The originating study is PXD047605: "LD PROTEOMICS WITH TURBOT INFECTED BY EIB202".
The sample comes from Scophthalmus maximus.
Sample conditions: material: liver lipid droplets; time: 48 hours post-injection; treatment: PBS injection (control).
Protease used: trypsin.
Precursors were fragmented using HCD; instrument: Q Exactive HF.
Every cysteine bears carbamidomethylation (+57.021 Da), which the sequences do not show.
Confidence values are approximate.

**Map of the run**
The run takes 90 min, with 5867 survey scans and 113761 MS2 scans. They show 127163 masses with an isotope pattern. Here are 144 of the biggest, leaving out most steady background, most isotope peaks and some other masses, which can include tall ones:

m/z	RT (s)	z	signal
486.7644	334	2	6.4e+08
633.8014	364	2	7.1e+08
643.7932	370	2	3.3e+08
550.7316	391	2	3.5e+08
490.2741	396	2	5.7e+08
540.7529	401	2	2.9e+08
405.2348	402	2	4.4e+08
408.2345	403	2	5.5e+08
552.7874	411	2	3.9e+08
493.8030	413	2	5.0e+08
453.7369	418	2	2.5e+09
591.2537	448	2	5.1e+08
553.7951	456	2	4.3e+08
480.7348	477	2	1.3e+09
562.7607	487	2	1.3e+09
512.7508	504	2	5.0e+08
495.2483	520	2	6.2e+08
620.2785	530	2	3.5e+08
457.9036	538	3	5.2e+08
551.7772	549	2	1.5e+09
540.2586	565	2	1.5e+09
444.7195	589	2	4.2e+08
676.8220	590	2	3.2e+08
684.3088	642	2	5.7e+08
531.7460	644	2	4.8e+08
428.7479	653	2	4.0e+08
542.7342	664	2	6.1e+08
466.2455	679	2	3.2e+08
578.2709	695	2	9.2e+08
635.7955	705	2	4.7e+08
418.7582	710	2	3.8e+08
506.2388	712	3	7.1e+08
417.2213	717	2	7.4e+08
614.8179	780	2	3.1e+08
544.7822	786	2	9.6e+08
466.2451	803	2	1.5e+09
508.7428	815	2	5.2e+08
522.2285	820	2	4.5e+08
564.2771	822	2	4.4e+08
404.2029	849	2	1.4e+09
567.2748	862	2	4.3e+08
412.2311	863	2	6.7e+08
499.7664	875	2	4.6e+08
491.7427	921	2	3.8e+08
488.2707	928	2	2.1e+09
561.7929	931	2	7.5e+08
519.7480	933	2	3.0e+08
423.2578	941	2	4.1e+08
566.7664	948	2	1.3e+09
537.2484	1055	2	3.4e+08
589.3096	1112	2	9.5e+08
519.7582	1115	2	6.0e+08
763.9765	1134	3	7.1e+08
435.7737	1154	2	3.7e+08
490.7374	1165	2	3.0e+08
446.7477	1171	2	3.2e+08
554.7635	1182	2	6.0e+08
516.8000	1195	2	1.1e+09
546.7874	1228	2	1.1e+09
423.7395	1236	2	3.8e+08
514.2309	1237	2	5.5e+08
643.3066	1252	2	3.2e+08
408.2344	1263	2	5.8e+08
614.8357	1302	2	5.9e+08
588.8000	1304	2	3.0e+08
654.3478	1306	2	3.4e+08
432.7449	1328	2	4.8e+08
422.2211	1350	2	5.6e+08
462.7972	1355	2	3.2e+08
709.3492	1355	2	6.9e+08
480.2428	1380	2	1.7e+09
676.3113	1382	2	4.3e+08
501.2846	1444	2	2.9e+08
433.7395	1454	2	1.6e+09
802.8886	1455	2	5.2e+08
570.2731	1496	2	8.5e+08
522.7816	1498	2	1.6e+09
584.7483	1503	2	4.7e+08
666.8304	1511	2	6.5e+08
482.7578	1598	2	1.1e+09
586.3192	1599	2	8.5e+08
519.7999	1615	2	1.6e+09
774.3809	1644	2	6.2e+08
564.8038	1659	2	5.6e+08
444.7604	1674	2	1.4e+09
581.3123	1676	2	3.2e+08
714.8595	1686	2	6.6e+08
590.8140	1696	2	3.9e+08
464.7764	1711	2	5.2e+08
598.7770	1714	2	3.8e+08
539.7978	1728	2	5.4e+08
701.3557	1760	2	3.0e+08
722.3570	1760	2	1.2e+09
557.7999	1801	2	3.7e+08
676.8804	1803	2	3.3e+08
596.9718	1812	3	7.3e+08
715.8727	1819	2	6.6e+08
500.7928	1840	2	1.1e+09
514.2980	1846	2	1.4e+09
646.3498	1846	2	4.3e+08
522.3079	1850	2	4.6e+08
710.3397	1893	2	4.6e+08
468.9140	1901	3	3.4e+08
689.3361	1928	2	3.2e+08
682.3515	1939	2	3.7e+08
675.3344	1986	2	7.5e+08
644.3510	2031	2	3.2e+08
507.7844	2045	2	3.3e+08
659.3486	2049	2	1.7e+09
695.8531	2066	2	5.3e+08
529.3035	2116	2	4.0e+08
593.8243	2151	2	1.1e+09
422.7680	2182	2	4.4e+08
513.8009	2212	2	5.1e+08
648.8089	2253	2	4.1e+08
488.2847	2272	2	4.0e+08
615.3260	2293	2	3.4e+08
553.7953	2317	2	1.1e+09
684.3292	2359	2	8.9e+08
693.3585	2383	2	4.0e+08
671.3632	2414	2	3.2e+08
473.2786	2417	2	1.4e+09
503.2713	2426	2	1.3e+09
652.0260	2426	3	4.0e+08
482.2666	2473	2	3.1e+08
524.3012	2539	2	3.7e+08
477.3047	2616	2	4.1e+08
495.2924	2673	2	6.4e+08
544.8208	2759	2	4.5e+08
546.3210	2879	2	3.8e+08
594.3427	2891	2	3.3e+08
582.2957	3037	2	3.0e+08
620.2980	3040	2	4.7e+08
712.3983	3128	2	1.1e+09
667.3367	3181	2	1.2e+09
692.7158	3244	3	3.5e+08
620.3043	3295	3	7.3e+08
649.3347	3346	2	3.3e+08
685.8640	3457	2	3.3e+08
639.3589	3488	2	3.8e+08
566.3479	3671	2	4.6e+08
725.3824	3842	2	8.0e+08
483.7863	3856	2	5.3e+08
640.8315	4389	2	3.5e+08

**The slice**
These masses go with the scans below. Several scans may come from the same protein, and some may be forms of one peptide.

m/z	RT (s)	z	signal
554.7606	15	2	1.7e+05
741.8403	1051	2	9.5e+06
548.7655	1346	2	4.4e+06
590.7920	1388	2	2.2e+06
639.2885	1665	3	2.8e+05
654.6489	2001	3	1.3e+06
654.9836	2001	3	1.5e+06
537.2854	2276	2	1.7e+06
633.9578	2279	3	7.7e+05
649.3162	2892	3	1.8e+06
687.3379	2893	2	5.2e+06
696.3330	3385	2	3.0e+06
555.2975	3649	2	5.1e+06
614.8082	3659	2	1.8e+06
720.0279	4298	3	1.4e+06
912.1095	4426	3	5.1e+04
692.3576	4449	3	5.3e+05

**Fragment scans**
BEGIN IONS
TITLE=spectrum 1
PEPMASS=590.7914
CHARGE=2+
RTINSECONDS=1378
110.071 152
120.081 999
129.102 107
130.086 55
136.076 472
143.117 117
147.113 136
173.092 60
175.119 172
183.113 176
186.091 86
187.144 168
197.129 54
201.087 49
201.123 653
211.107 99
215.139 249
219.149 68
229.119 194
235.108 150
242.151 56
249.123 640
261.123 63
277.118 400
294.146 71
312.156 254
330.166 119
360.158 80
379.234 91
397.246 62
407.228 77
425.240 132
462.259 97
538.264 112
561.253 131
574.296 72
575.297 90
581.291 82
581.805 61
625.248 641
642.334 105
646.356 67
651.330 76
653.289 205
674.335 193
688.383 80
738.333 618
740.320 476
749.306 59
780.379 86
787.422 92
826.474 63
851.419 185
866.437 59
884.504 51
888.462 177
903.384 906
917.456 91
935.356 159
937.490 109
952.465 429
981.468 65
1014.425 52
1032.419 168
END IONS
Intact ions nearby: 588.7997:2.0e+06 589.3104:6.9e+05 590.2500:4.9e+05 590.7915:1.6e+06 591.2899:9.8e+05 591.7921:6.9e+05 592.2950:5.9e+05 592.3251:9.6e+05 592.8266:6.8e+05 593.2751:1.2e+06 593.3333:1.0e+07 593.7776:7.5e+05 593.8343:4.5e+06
Peak labels: y1 +K = 147.113, y5 = 625.248, y6 +L = 738.333, y7 +L = 851.419, y8 +T = 952.465, b2 +EV = 229.119, b3 +T = 330.166, y1-H2O = 129.102, y1-NH3 = 130.086, y5-CH4SO = 561.253, y6-CH4SO = 674.335, y7-CH4SO = 787.422, y8-CH4SO = 888.462, b2-H2O = 211.107, b3-H2O = 312.156, b4-H2O = 425.240, a2 = 201.123
Best candidate: EVTLLSEM[Oxidation]DK
Match confidence: confident
Looks chimeric with: FEYSDESFR [z=2] - y1 = 175.119, b2 = 277.118, y4 = 538.264, y5 = 653.289, y6 = 740.320, y7 = 903.384

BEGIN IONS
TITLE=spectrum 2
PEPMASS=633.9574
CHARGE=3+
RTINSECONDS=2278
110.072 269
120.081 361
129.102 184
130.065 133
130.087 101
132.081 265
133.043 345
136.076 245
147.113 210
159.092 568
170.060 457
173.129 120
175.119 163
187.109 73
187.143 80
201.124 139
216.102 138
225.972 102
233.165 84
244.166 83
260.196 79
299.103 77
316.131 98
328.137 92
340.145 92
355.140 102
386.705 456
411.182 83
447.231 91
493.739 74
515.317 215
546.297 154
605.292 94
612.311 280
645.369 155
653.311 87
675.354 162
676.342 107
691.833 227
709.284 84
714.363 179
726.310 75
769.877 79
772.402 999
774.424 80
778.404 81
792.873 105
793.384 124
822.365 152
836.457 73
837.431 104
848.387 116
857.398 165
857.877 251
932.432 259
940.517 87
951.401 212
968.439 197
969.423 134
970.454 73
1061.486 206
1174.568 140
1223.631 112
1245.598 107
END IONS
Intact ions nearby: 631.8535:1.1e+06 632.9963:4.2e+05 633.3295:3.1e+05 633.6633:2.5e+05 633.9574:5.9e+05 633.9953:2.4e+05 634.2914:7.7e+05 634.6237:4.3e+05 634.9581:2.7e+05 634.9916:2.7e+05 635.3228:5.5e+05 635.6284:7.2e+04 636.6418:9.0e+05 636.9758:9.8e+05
Peak labels: y1 +K = 147.113, y2 +L = 260.196, y5 +GPT = 515.317, y6 +C = 675.354, y7 +P = 772.402, y7²⁺ = 386.705, y8 +C = 932.432, y9 +E = 1061.486, y10 +L = 1174.568, y11 +A = 1245.598, y12²⁺ +H = 691.833, y14²⁺ +AM = 792.873, y15²⁺ +E = 857.398, b2 +WE = 316.131, b5²⁺ +AMH = 328.137, b6 +A = 726.310, b8 +LE = 968.439, y1-H2O = 129.102, y1-NH3 = 130.087, y15-H2O²⁺ = 848.387, int. AMH = 340.145, int. AMHA = 411.182, immonium H = 110.072, immonium C(cam) = 133.043, immonium W = 159.092
Best candidate: WEAMHALECPCGPTLK
Match confidence: confident

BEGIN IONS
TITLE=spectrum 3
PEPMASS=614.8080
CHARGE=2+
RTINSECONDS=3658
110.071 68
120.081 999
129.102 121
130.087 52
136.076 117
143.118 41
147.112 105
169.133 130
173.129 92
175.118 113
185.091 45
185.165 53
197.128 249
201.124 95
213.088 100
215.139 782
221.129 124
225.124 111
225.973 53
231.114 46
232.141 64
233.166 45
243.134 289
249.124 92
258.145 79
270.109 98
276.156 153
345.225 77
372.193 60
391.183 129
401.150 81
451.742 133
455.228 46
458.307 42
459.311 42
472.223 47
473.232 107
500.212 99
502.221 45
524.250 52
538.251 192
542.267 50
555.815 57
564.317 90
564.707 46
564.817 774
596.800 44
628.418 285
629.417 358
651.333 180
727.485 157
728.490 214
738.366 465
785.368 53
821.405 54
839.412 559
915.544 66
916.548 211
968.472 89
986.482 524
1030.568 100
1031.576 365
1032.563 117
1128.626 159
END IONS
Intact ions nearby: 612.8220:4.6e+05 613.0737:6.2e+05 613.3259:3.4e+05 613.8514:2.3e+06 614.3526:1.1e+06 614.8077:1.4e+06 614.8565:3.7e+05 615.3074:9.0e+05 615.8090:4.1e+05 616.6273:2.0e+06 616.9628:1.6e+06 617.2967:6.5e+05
Peak labels: y1 +K = 147.112, y2 +E = 276.156, y3 +D = 391.183, y4 +F = 538.251, y5 +L = 651.333, y6 +S = 738.366, y7 +T = 839.412, y8 +F = 986.482, b2 +EL = 243.134, y1-H2O = 129.102, y1-NH3 = 130.087, y2-H2O = 258.145, y7-H2O = 821.405, y8-H2O = 968.472, b2-H2O = 225.124, b3-H2O = 372.193, a2 = 215.139, int. SL-CO = 173.129, int. SL = 201.124, int. FT-CO = 221.129, int. FT-H2O = 231.114, int. FT = 249.124, immonium F = 120.081
Best candidate: ELFTSLFDEK
Match confidence: confident
Looks chimeric with: VPDGMVGLIIGR [z=2] - y1 = 175.118, b2 = 197.128, y2 = 232.141, y3 = 345.225, y4 = 458.307, y7 = 727.485, y9 = 915.544, y10 = 1030.568

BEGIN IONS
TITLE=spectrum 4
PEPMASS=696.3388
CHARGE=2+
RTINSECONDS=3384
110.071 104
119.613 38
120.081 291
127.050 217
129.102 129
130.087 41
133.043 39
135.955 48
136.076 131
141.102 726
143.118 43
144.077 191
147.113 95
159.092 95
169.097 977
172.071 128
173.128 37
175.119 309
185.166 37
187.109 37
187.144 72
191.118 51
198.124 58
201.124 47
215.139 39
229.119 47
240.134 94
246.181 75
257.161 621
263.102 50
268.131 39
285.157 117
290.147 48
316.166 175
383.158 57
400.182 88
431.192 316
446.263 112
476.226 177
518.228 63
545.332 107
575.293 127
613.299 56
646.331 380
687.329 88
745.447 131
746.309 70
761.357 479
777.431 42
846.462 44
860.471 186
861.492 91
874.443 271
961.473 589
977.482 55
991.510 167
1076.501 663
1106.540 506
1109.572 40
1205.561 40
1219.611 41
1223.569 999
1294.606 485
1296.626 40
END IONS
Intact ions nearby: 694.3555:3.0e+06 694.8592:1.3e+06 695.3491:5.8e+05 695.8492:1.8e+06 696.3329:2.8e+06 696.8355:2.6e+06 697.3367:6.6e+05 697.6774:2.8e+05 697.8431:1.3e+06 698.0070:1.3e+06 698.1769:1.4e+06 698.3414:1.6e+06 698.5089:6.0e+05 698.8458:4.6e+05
Peak labels: y1 +R = 175.119, y2 +D = 290.147, y3 +W = 476.226, y4 +V = 575.293, y5 +A = 646.331, y6 +D = 761.357, y7 +L = 874.443, y8 +S = 961.473, y9 +D = 1076.501, y10 +F = 1223.569, y11 +A = 1294.606, b2 +PA = 169.097, b3 +F = 316.166, b4 +D = 431.192, b5 +S = 518.228, y10-H2O = 1205.561, b6-H2O = 613.299, a2 = 141.102, parent-H2O²⁺ = 687.329, int. SL-CO = 173.128, int. SL = 201.124, int. LD = 229.119, int. FD = 263.102, immonium F = 120.081, immonium W = 159.092
Best candidate: PAFDSLDAVWDR
Match confidence: fairly confident

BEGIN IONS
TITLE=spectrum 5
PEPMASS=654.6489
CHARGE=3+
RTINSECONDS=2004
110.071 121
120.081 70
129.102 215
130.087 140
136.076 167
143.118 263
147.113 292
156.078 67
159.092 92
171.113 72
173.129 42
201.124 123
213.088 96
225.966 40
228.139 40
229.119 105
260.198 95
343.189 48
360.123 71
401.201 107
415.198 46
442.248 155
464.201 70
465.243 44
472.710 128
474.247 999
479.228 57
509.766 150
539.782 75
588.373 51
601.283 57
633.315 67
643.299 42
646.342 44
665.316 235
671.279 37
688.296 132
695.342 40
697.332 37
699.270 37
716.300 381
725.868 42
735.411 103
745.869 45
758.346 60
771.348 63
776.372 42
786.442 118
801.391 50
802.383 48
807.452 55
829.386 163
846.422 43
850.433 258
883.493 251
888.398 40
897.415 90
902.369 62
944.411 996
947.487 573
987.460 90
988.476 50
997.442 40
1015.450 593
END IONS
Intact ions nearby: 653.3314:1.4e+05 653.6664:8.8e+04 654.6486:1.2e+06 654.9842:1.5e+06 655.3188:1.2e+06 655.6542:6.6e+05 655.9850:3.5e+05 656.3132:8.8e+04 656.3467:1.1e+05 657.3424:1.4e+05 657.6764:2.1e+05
Peak labels: y1 +K = 147.113, y2 +I = 260.198, y5 +TNI = 588.373, y6 +M[Oxidation] = 735.411, y7 +D = 850.433, y8 +P = 947.487, y8²⁺ = 474.247, y9²⁺ +A = 509.766, b2 +WR = 343.189, b5 +EED = 716.300, b6 +L = 829.386, b6²⁺ = 415.198, b7 +D = 944.411, b7²⁺ = 472.710, b8 +A = 1015.450, y1-H2O = 129.102, y1-NH3 = 130.087, y7-CH4SO = 786.442, y8-CH4SO = 883.493, y8-CH4SO²⁺ = 442.248, y8-H2O²⁺ = 465.243, b5-NH3 = 699.270, b7-NH3²⁺ = 464.201, b8-H2O = 997.442, a6 = 801.391, a8 = 987.460, parent-CH4SO³⁺ = 633.315, int. DL-CO = 201.124, int. PD = 213.088, int. DL = 229.119, int. PDM[Oxidation] = 360.123, int. PDM[Oxidation]TNI = 688.296, immonium W = 159.092
Best candidate: WREEDLDAPDM[Oxidation]TNIIK
Match confidence: confident

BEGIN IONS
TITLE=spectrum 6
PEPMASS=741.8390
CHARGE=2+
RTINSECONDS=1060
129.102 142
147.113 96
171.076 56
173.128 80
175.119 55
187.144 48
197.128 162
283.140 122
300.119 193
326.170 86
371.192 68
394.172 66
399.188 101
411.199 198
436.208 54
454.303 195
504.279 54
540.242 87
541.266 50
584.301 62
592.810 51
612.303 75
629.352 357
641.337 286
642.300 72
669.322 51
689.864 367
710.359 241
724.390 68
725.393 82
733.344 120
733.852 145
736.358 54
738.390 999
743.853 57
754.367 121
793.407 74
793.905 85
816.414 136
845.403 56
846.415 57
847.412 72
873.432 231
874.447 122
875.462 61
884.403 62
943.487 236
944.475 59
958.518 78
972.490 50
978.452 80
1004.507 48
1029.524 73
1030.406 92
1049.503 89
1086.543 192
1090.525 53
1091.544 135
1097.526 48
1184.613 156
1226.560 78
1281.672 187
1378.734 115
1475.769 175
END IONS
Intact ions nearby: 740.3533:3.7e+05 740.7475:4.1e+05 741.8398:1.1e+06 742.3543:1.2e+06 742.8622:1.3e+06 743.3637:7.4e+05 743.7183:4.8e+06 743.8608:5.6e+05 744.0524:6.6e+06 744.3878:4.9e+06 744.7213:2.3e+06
Peak labels: y1 +R = 175.119, y4 +SEL = 504.279, y7 +EQL = 874.447, y9 +SE = 1090.525
Best candidate: SASM[Oxidation]SEEQLSELR
Match confidence: leaning
Close rivals: KRDESDAGLCGM[Oxidation]K (doubtful)
The fragments do not clearly separate these candidates.

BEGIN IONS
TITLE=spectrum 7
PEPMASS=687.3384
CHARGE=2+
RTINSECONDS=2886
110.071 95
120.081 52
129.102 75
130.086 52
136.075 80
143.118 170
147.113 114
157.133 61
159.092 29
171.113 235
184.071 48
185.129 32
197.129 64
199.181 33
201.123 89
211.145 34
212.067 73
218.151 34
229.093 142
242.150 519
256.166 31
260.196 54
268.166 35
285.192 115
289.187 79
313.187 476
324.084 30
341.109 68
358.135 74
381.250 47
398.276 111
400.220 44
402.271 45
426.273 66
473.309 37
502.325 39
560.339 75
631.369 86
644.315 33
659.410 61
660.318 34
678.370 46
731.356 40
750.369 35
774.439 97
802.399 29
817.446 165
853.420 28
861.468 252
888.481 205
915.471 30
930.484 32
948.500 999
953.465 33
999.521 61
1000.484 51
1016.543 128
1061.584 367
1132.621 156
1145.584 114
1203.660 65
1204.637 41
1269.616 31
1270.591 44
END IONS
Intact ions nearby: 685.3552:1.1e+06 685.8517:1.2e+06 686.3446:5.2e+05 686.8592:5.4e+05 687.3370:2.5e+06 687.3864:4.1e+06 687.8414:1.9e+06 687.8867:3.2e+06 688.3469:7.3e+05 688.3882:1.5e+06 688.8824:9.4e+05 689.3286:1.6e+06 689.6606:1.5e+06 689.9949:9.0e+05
Peak labels: y1 +K = 147.113, y2 +L = 260.196, y4 +EI = 502.325, y5 +E = 631.369, y6 +W = 817.446, y7 +A = 888.481, y8 +Q = 1016.543, y9 +E = 1145.584, b2 +NN = 229.093, b3 +E = 358.135, y1-H2O = 129.102, y1-NH3 = 130.086, y6-H2O²⁺ = 400.220, y8-NH3 = 999.521, b2-NH3 = 212.067, b3-NH3 = 341.109, immonium W = 159.092
Best candidate: NNEQAWEEILK
Match confidence: confident
Looks chimeric with: GLAAISSDVSALAAK [z=2] - b2 = 171.113, y2 = 218.151, b3 = 242.150, y3 = 289.187, b4 = 313.187, y4 = 402.271, b5 = 426.273, y5 = 473.309, y6 = 560.339, y7 = 659.410, y8 = 774.439, y9 = 861.468, y10 = 948.500, y11 = 1061.584, y12 = 1132.621, y13 = 1203.660

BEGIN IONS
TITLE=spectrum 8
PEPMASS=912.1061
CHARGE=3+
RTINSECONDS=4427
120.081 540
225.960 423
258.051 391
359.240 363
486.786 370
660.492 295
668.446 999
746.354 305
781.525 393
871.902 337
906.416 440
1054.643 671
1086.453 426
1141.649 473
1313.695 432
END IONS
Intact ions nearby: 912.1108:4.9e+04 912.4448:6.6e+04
Peak labels: no ion series assigned
Best candidate: unknown

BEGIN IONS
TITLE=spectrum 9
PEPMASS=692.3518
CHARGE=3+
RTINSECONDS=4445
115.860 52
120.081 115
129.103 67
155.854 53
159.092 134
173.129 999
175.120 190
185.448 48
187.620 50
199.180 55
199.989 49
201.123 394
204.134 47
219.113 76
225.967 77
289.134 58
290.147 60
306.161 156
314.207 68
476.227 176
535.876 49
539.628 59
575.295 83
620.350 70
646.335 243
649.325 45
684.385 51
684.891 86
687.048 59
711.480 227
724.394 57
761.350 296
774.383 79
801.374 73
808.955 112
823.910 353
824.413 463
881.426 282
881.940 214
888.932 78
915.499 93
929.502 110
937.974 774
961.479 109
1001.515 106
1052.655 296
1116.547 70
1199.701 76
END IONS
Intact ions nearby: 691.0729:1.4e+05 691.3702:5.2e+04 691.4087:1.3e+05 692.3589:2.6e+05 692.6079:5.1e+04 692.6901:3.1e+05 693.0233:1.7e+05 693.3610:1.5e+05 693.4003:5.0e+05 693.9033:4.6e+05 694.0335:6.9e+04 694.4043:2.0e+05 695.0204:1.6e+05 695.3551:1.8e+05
Compared with scan 4, the neutral mass is about 683.37 Da heavier. Shared peaks include that scan's y1, y2, y3, y4, y5, y6 and y8.
Peak labels: y1 +R = 175.120, y2 +D = 290.147, y3 +W = 476.227, y4 +V = 575.295, y5 +A = 646.335, y6 +D = 761.350, y8 +SL = 961.479, y13²⁺ = 774.383, y14²⁺ +V = 823.910, y15²⁺ +D = 881.426, y16²⁺ +L = 937.974, b2 +SI = 201.123, b3 +L = 314.207, a2 = 173.129, int. AF = 219.113, immonium F = 120.081, immonium W = 159.092, y14²⁺ isotope = 824.413
Best candidate: SILDVRPAFDSLDAVWDR
Match confidence: fairly confident

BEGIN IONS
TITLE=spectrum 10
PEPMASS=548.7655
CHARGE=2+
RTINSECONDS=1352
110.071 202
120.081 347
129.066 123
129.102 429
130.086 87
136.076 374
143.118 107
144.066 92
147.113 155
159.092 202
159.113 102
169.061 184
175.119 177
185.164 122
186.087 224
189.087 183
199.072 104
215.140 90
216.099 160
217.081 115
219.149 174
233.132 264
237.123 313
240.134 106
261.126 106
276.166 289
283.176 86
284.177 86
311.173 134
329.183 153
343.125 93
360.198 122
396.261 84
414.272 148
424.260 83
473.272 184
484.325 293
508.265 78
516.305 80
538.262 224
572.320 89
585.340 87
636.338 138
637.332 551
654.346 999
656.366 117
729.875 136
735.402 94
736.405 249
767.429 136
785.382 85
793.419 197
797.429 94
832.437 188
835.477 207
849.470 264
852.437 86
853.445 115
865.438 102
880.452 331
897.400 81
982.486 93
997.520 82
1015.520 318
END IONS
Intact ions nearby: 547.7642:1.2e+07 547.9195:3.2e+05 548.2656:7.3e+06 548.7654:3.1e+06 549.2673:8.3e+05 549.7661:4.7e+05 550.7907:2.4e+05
Peak labels: y1 +R = 175.119, y2 +T = 276.166, y4 +FD = 538.262, y5 +V = 637.332, y6 +V = 736.405, y7 +G = 793.419, y8 +S = 880.452, b2 +DT = 217.081, b2-H2O = 199.072, b4-H2O = 343.125, a2 = 189.087, immonium F = 120.081
Best candidate: DTSGVVFDTR
Match confidence: confident
Looks chimeric with: GGTLLPPEPSK [z=2] - y1 = 147.113, b3 = 216.099, b4 = 329.183, y6 = 654.346, y7 = 767.429

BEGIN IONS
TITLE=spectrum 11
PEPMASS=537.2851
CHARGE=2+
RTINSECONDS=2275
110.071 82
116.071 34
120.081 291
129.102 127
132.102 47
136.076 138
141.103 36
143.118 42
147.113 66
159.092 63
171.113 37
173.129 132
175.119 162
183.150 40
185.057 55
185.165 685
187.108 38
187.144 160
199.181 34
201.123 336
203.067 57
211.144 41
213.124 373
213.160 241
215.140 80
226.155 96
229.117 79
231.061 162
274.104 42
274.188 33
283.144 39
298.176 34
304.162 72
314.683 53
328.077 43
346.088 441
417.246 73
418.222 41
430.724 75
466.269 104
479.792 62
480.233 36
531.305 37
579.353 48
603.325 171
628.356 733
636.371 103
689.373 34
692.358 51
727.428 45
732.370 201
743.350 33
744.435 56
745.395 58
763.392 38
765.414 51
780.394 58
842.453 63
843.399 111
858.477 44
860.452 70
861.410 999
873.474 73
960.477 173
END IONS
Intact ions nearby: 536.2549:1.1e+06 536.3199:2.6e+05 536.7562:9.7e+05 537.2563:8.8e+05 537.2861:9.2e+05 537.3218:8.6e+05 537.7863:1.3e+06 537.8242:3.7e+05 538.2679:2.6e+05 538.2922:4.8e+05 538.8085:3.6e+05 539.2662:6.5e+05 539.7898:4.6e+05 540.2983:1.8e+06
Peak labels: y1 +R = 175.119, y2 +E = 304.162, y3 +L = 417.246, y4 +W = 603.325, y5 +E = 732.370, y6 +E = 861.410, y7 +V = 960.477, b2 +LV = 213.160, y6-H2O = 843.399, a2 = 185.165, immonium W = 159.092
Best candidate: LVEEWLER
Match confidence: confident

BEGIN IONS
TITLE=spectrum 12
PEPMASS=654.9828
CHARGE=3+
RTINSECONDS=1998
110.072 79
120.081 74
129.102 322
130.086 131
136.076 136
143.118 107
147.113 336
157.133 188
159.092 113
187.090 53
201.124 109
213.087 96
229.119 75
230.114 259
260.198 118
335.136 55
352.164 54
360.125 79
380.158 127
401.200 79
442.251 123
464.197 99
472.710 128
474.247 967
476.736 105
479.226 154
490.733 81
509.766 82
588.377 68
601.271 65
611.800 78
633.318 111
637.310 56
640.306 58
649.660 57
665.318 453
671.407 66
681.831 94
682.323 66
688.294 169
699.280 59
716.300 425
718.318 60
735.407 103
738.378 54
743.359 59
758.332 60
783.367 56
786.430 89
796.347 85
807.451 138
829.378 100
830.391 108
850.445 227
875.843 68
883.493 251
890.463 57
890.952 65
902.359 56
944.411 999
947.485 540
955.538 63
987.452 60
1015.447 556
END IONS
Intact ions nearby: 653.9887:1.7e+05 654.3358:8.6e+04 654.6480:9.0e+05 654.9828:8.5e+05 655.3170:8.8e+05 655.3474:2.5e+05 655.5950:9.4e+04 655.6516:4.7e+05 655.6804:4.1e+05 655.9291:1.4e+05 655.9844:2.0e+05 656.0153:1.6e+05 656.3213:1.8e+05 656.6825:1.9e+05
Peak labels: y1 +K = 147.113, y2 +I = 260.198, y5 +TNI = 588.377, y6 +M[Oxidation] = 735.407, y8 +PD = 947.485, y8²⁺ = 474.247, y9²⁺ +A = 509.766, b4 = 601.271, b5 +D = 716.300, b6 +L = 829.378, b7 +D = 944.411, b7²⁺ = 472.710, b8 +A = 1015.447, y1-H2O = 129.102, y1-NH3 = 130.086, y6-CH4SO = 671.407, y8-CH4SO = 883.493, y8-CH4SO²⁺ = 442.251, b5-NH3 = 699.280, b7-NH3²⁺ = 464.197, a8 = 987.452, parent-CH4SO³⁺ = 633.318, int. DL-CO = 201.124, int. PD = 213.087, int. DL = 229.119, int. PDM[Oxidation] = 360.125, int. PDM[Oxidation]TNI = 688.294, immonium W = 159.092
Best candidate: WREEDLDAPDM[Oxidation]TNIIK isolated at M+1
Match confidence: confident

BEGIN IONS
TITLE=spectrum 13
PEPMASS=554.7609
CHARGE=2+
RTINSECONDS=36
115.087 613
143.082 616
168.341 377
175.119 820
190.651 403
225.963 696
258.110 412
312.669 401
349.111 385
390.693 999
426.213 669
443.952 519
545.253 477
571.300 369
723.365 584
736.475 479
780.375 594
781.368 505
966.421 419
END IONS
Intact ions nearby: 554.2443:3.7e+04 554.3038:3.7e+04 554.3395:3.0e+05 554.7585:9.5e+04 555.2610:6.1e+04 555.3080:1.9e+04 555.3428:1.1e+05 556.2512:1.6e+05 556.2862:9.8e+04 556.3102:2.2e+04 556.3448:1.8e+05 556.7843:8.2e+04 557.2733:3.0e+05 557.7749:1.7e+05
Peak labels: y1 +R = 175.119, y6 = 723.365, y7 +G = 780.375, y7²⁺ = 390.693, y8²⁺ +A = 426.213, y9 +D = 966.421, b2 +AA = 143.082, b3 +D = 258.110, a2 = 115.087
Best candidate: AADAGPAHQDR
Match confidence: confident

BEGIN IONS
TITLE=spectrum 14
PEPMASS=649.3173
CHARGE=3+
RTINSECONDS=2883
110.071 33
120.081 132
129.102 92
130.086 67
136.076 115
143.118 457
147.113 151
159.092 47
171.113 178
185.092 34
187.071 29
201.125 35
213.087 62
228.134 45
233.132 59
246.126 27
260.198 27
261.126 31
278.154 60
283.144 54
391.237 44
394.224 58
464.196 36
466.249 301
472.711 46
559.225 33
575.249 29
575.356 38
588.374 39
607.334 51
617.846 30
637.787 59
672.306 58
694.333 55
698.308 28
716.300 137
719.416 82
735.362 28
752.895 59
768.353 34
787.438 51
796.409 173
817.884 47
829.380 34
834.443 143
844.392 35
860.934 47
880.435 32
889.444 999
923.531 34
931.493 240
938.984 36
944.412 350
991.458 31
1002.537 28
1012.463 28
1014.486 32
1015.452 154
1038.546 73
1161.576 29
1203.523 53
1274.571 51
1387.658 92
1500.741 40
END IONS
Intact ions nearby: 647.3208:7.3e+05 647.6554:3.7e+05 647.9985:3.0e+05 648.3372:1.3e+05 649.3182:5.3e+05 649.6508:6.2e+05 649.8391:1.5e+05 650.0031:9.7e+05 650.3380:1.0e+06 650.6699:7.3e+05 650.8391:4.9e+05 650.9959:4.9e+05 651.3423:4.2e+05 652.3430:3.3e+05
Compared with scan 5, this peptide measures about 15.99 Da lighter. Recurring here: that scan's b5, b6, b7, b7²⁺, b8, y1, y2 and y5. Moved by the same mass, divided by the ion's charge: scan 5's y6 to 719.416, y7 to 834.443, y8 to 931.493, y8²⁺ to 466.249.
Peak labels: y1 +K = 147.113, y2 +I = 260.198, y5 +TNI = 588.374, y6 +M = 719.416, y7 +D = 834.443, y8 +P = 931.493, y8²⁺ = 466.249, y9 +A = 1002.537, y15²⁺ = 880.435, b5 = 716.300, b6 +L = 829.380, b7 +D = 944.412, b7²⁺ = 472.711, b8 +A = 1015.452, y1-H2O = 129.102, y1-NH3 = 130.086, b7-NH3²⁺ = 464.196, int. PDMTNI = 672.306, immonium W = 159.092
Best candidate: WREEDLDAPDMTNIIK
Match confidence: confident

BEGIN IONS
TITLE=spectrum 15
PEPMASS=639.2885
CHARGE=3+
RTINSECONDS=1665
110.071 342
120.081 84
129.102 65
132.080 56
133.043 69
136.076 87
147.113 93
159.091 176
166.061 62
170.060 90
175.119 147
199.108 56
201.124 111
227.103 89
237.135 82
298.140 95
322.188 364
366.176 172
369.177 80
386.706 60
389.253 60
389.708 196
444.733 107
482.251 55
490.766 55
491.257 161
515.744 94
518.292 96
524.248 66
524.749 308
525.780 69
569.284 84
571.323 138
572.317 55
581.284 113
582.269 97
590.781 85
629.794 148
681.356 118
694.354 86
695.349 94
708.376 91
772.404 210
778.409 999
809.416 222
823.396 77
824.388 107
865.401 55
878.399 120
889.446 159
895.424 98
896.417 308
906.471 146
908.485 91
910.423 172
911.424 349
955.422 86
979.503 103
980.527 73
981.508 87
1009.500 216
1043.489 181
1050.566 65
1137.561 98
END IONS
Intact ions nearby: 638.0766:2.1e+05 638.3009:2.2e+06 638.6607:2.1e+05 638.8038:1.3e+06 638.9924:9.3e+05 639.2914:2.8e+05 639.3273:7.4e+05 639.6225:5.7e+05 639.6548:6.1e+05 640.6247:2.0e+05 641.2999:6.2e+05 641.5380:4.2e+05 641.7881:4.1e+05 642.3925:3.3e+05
Relative to scan 2, the neutral mass is about 15.99 Da heavier. Shared peaks include that scan's y1, y7 and y7²⁺. Shifted by that mass, divided by the ion's charge: that scan's y15²⁺ to 865.401.
Peak labels: y1 +K = 147.113, y7 = 772.404, y7²⁺ = 386.706, y15²⁺ = 865.401, y1-H2O = 129.102, immonium H = 110.071, immonium C(cam) = 133.043, immonium W = 159.091
Best candidate: WEAM[Oxidation]HALECPCGPTLK
Match confidence: tentative
Looks chimeric with: DLHSELSGDFR [z=2] - y1 = 175.119, y2 = 322.188, b3 = 366.176, y6 = 694.354, y7 = 823.396, y8 = 910.423

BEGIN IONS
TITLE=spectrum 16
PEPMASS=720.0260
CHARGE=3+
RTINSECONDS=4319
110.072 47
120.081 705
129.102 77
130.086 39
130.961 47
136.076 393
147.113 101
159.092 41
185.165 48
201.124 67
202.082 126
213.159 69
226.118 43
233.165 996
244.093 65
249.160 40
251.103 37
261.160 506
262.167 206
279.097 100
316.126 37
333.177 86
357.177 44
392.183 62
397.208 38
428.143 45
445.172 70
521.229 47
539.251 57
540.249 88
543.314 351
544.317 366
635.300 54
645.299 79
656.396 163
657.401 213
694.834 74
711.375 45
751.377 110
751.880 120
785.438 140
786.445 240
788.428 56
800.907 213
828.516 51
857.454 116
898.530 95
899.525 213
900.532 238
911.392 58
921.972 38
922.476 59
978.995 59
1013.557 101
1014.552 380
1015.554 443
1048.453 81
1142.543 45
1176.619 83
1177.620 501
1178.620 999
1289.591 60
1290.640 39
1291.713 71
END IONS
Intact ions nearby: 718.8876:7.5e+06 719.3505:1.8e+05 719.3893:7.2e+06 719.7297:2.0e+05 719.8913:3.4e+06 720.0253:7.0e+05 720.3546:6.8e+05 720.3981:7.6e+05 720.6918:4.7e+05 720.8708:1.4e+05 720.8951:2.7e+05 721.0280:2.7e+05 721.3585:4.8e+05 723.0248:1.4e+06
Peak labels: y1 +K = 147.113, y7 = 911.392, y8 +H = 1048.453, y10 +LQ = 1289.591, y10²⁺ = 645.299, y11²⁺ +V = 694.834, y12²⁺ +L = 751.377, y13²⁺ +V = 800.907, y14²⁺ +I = 857.454, y15²⁺ +E = 921.972, y16²⁺ +N = 978.995, b2 +SN = 202.082, b3 +N = 316.126, b4 +E = 445.172, y1-H2O = 129.102, y1-NH3 = 130.086, b4-NH3 = 428.143, int. NEI = 357.177, immonium H = 110.072, immonium F = 120.081, y12²⁺ isotope = 751.880, y15²⁺ isotope = 922.476
Best candidate: SNNEIVLVLQHFENCVDK
Match confidence: confident
Looks chimeric with: FLYDLELPIADK [z=2] - b2 = 261.160, y3 = 333.177, b4 = 539.251, y5 = 543.314, y6 = 656.396, y7 = 785.438, y8 = 898.530, y9 = 1013.557, y10 = 1176.619

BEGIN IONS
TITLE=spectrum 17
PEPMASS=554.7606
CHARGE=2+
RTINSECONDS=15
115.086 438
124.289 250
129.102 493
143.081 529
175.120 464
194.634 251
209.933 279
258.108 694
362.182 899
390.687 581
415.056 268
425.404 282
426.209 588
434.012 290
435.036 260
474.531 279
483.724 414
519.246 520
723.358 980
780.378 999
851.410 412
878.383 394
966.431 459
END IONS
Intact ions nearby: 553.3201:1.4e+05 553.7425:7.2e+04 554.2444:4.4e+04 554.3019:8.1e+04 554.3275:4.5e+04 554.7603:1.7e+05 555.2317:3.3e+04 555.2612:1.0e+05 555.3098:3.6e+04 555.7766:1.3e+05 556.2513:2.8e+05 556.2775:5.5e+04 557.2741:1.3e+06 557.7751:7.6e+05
Same precursor as scan 13 and at about the same time. Recurring here: scan 13's b2, b3, y1, y6, y7, y7²⁺, y8²⁺ and y9.
Peak labels: y1 +R = 175.120, y6 = 723.358, y6²⁺ = 362.182, y7 +G = 780.378, y7²⁺ = 390.687, y8 +A = 851.410, y8²⁺ = 426.209, y9 +D = 966.431, y9²⁺ = 483.724, y10²⁺ +A = 519.246, b2 +AA = 143.081, b3 +D = 258.108, a2 = 115.086
Best candidate: AADAGPAHQDR
Match confidence: confident

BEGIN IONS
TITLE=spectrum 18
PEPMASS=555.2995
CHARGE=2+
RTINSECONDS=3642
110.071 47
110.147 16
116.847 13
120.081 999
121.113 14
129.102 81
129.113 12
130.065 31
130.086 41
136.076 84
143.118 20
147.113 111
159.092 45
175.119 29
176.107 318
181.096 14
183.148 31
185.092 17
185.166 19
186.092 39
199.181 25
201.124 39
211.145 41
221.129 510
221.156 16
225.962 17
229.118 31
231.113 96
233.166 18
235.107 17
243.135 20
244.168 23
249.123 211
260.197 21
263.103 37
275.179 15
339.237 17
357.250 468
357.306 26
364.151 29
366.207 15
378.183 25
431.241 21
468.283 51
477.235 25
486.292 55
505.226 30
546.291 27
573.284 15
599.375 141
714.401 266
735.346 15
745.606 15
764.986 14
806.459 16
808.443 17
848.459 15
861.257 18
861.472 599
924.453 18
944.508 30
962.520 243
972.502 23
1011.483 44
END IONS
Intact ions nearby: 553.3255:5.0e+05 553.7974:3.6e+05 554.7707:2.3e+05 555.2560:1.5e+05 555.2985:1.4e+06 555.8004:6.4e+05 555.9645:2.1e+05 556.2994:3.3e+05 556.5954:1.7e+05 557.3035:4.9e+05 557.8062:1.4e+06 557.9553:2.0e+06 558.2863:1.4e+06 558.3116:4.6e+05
Peak labels: y1 +K = 147.113, y2 +L = 260.197, y3 +P = 357.250, y4 +E = 486.292, y5 +L = 599.375, y6 +D = 714.401, y7 +F = 861.472, y7²⁺ = 431.241, y8 +T = 962.520, b2 +FT = 249.123, y1-H2O = 129.102, y1-NH3 = 130.086, y3-H2O = 339.237, y4-H2O = 468.283, y8-H2O = 944.508, b2-H2O = 231.113, b3-H2O = 378.183, a2 = 221.129, parent-H2O²⁺ = 546.291, int. PL-CO = 183.148, int. DL-CO = 201.124, int. PL = 211.145, int. DL = 229.118, int. FD-CO = 235.107, int. LE = 243.135, int. FD = 263.103, int. TFD = 364.151, int. TFDL = 477.235, int. FDLE = 505.226, immonium F = 120.081
Best candidate: FTFDLEPLK
Match confidence: confident

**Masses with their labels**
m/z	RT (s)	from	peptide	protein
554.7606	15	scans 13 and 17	AADAGPAHQDR	Holocytochrome c-type synthase (A0A8D2ZTG6)
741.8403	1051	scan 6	SASM[Oxidation]SEEQLSELR (uncertain)	spats2, if the peptide is right
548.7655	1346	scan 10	DTSGVVFDTR	spats2
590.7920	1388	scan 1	EVTLLSEM[Oxidation]DK	spats2
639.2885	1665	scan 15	WEAM[Oxidation]HALECPCGPTLK (uncertain)	Holocytochrome c-type synthase (A0A8D2ZTG6), if the peptide is right
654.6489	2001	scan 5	WREEDLDAPDM[Oxidation]TNIIK	Holocytochrome c-type synthase (A0A8D2ZTG6)
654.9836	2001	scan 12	WREEDLDAPDM[Oxidation]TNIIK isolated at M+1	Holocytochrome c-type synthase (A0A8D2ZTG6)
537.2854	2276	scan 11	LVEEWLER	tryptophan 2,3-dioxygenase (A0A2U9C7N4)
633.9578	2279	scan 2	WEAMHALECPCGPTLK	Holocytochrome c-type synthase (A0A8D2ZTG6)
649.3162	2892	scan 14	WREEDLDAPDMTNIIK	Holocytochrome c-type synthase (A0A8D2ZTG6)
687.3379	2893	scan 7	NNEQAWEEILK	Holocytochrome c-type synthase (A0A8D2ZTG6)
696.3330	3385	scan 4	PAFDSLDAVWDR	Holocytochrome c-type synthase (A0A8D2ZTG6)
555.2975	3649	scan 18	FTFDLEPLK	spats2
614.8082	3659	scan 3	ELFTSLFDEK	tryptophan 2,3-dioxygenase (A0A2U9C7N4)
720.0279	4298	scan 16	SNNEIVLVLQHFENCVDK	spats2
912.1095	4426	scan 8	unlabelled	-
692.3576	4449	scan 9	SILDVRPAFDSLDAVWDR	Holocytochrome c-type synthase (A0A8D2ZTG6)

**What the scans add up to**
- Scans 1, 10, 16 and 18: 4 peptides of Spermatogenesis-associated serine-rich protein 2 (spats2, A0A8D3BH70). These scans cover residues 9-18, 47-64, 275-284 and 344-352 of its 534 residues. Scan 6 may belong here too.
- Scans 2, 4, 5, 7, 9, 12, 13, 14 and 17: 6 peptides of Holocytochrome c-type synthase (LOC118291339, A0A8D2ZTG6). These scans cover residues 71-81, 158-173, 178-204 and 262-279 of its 289 residues. Scan 15 may belong here too.
- Scans 3 and 11: 2 peptides of tryptophan 2,3-dioxygenase (SMAX5B_018950, A0A2U9C7N4). These scans cover residues 201-208 and 259-268 of its 446 residues.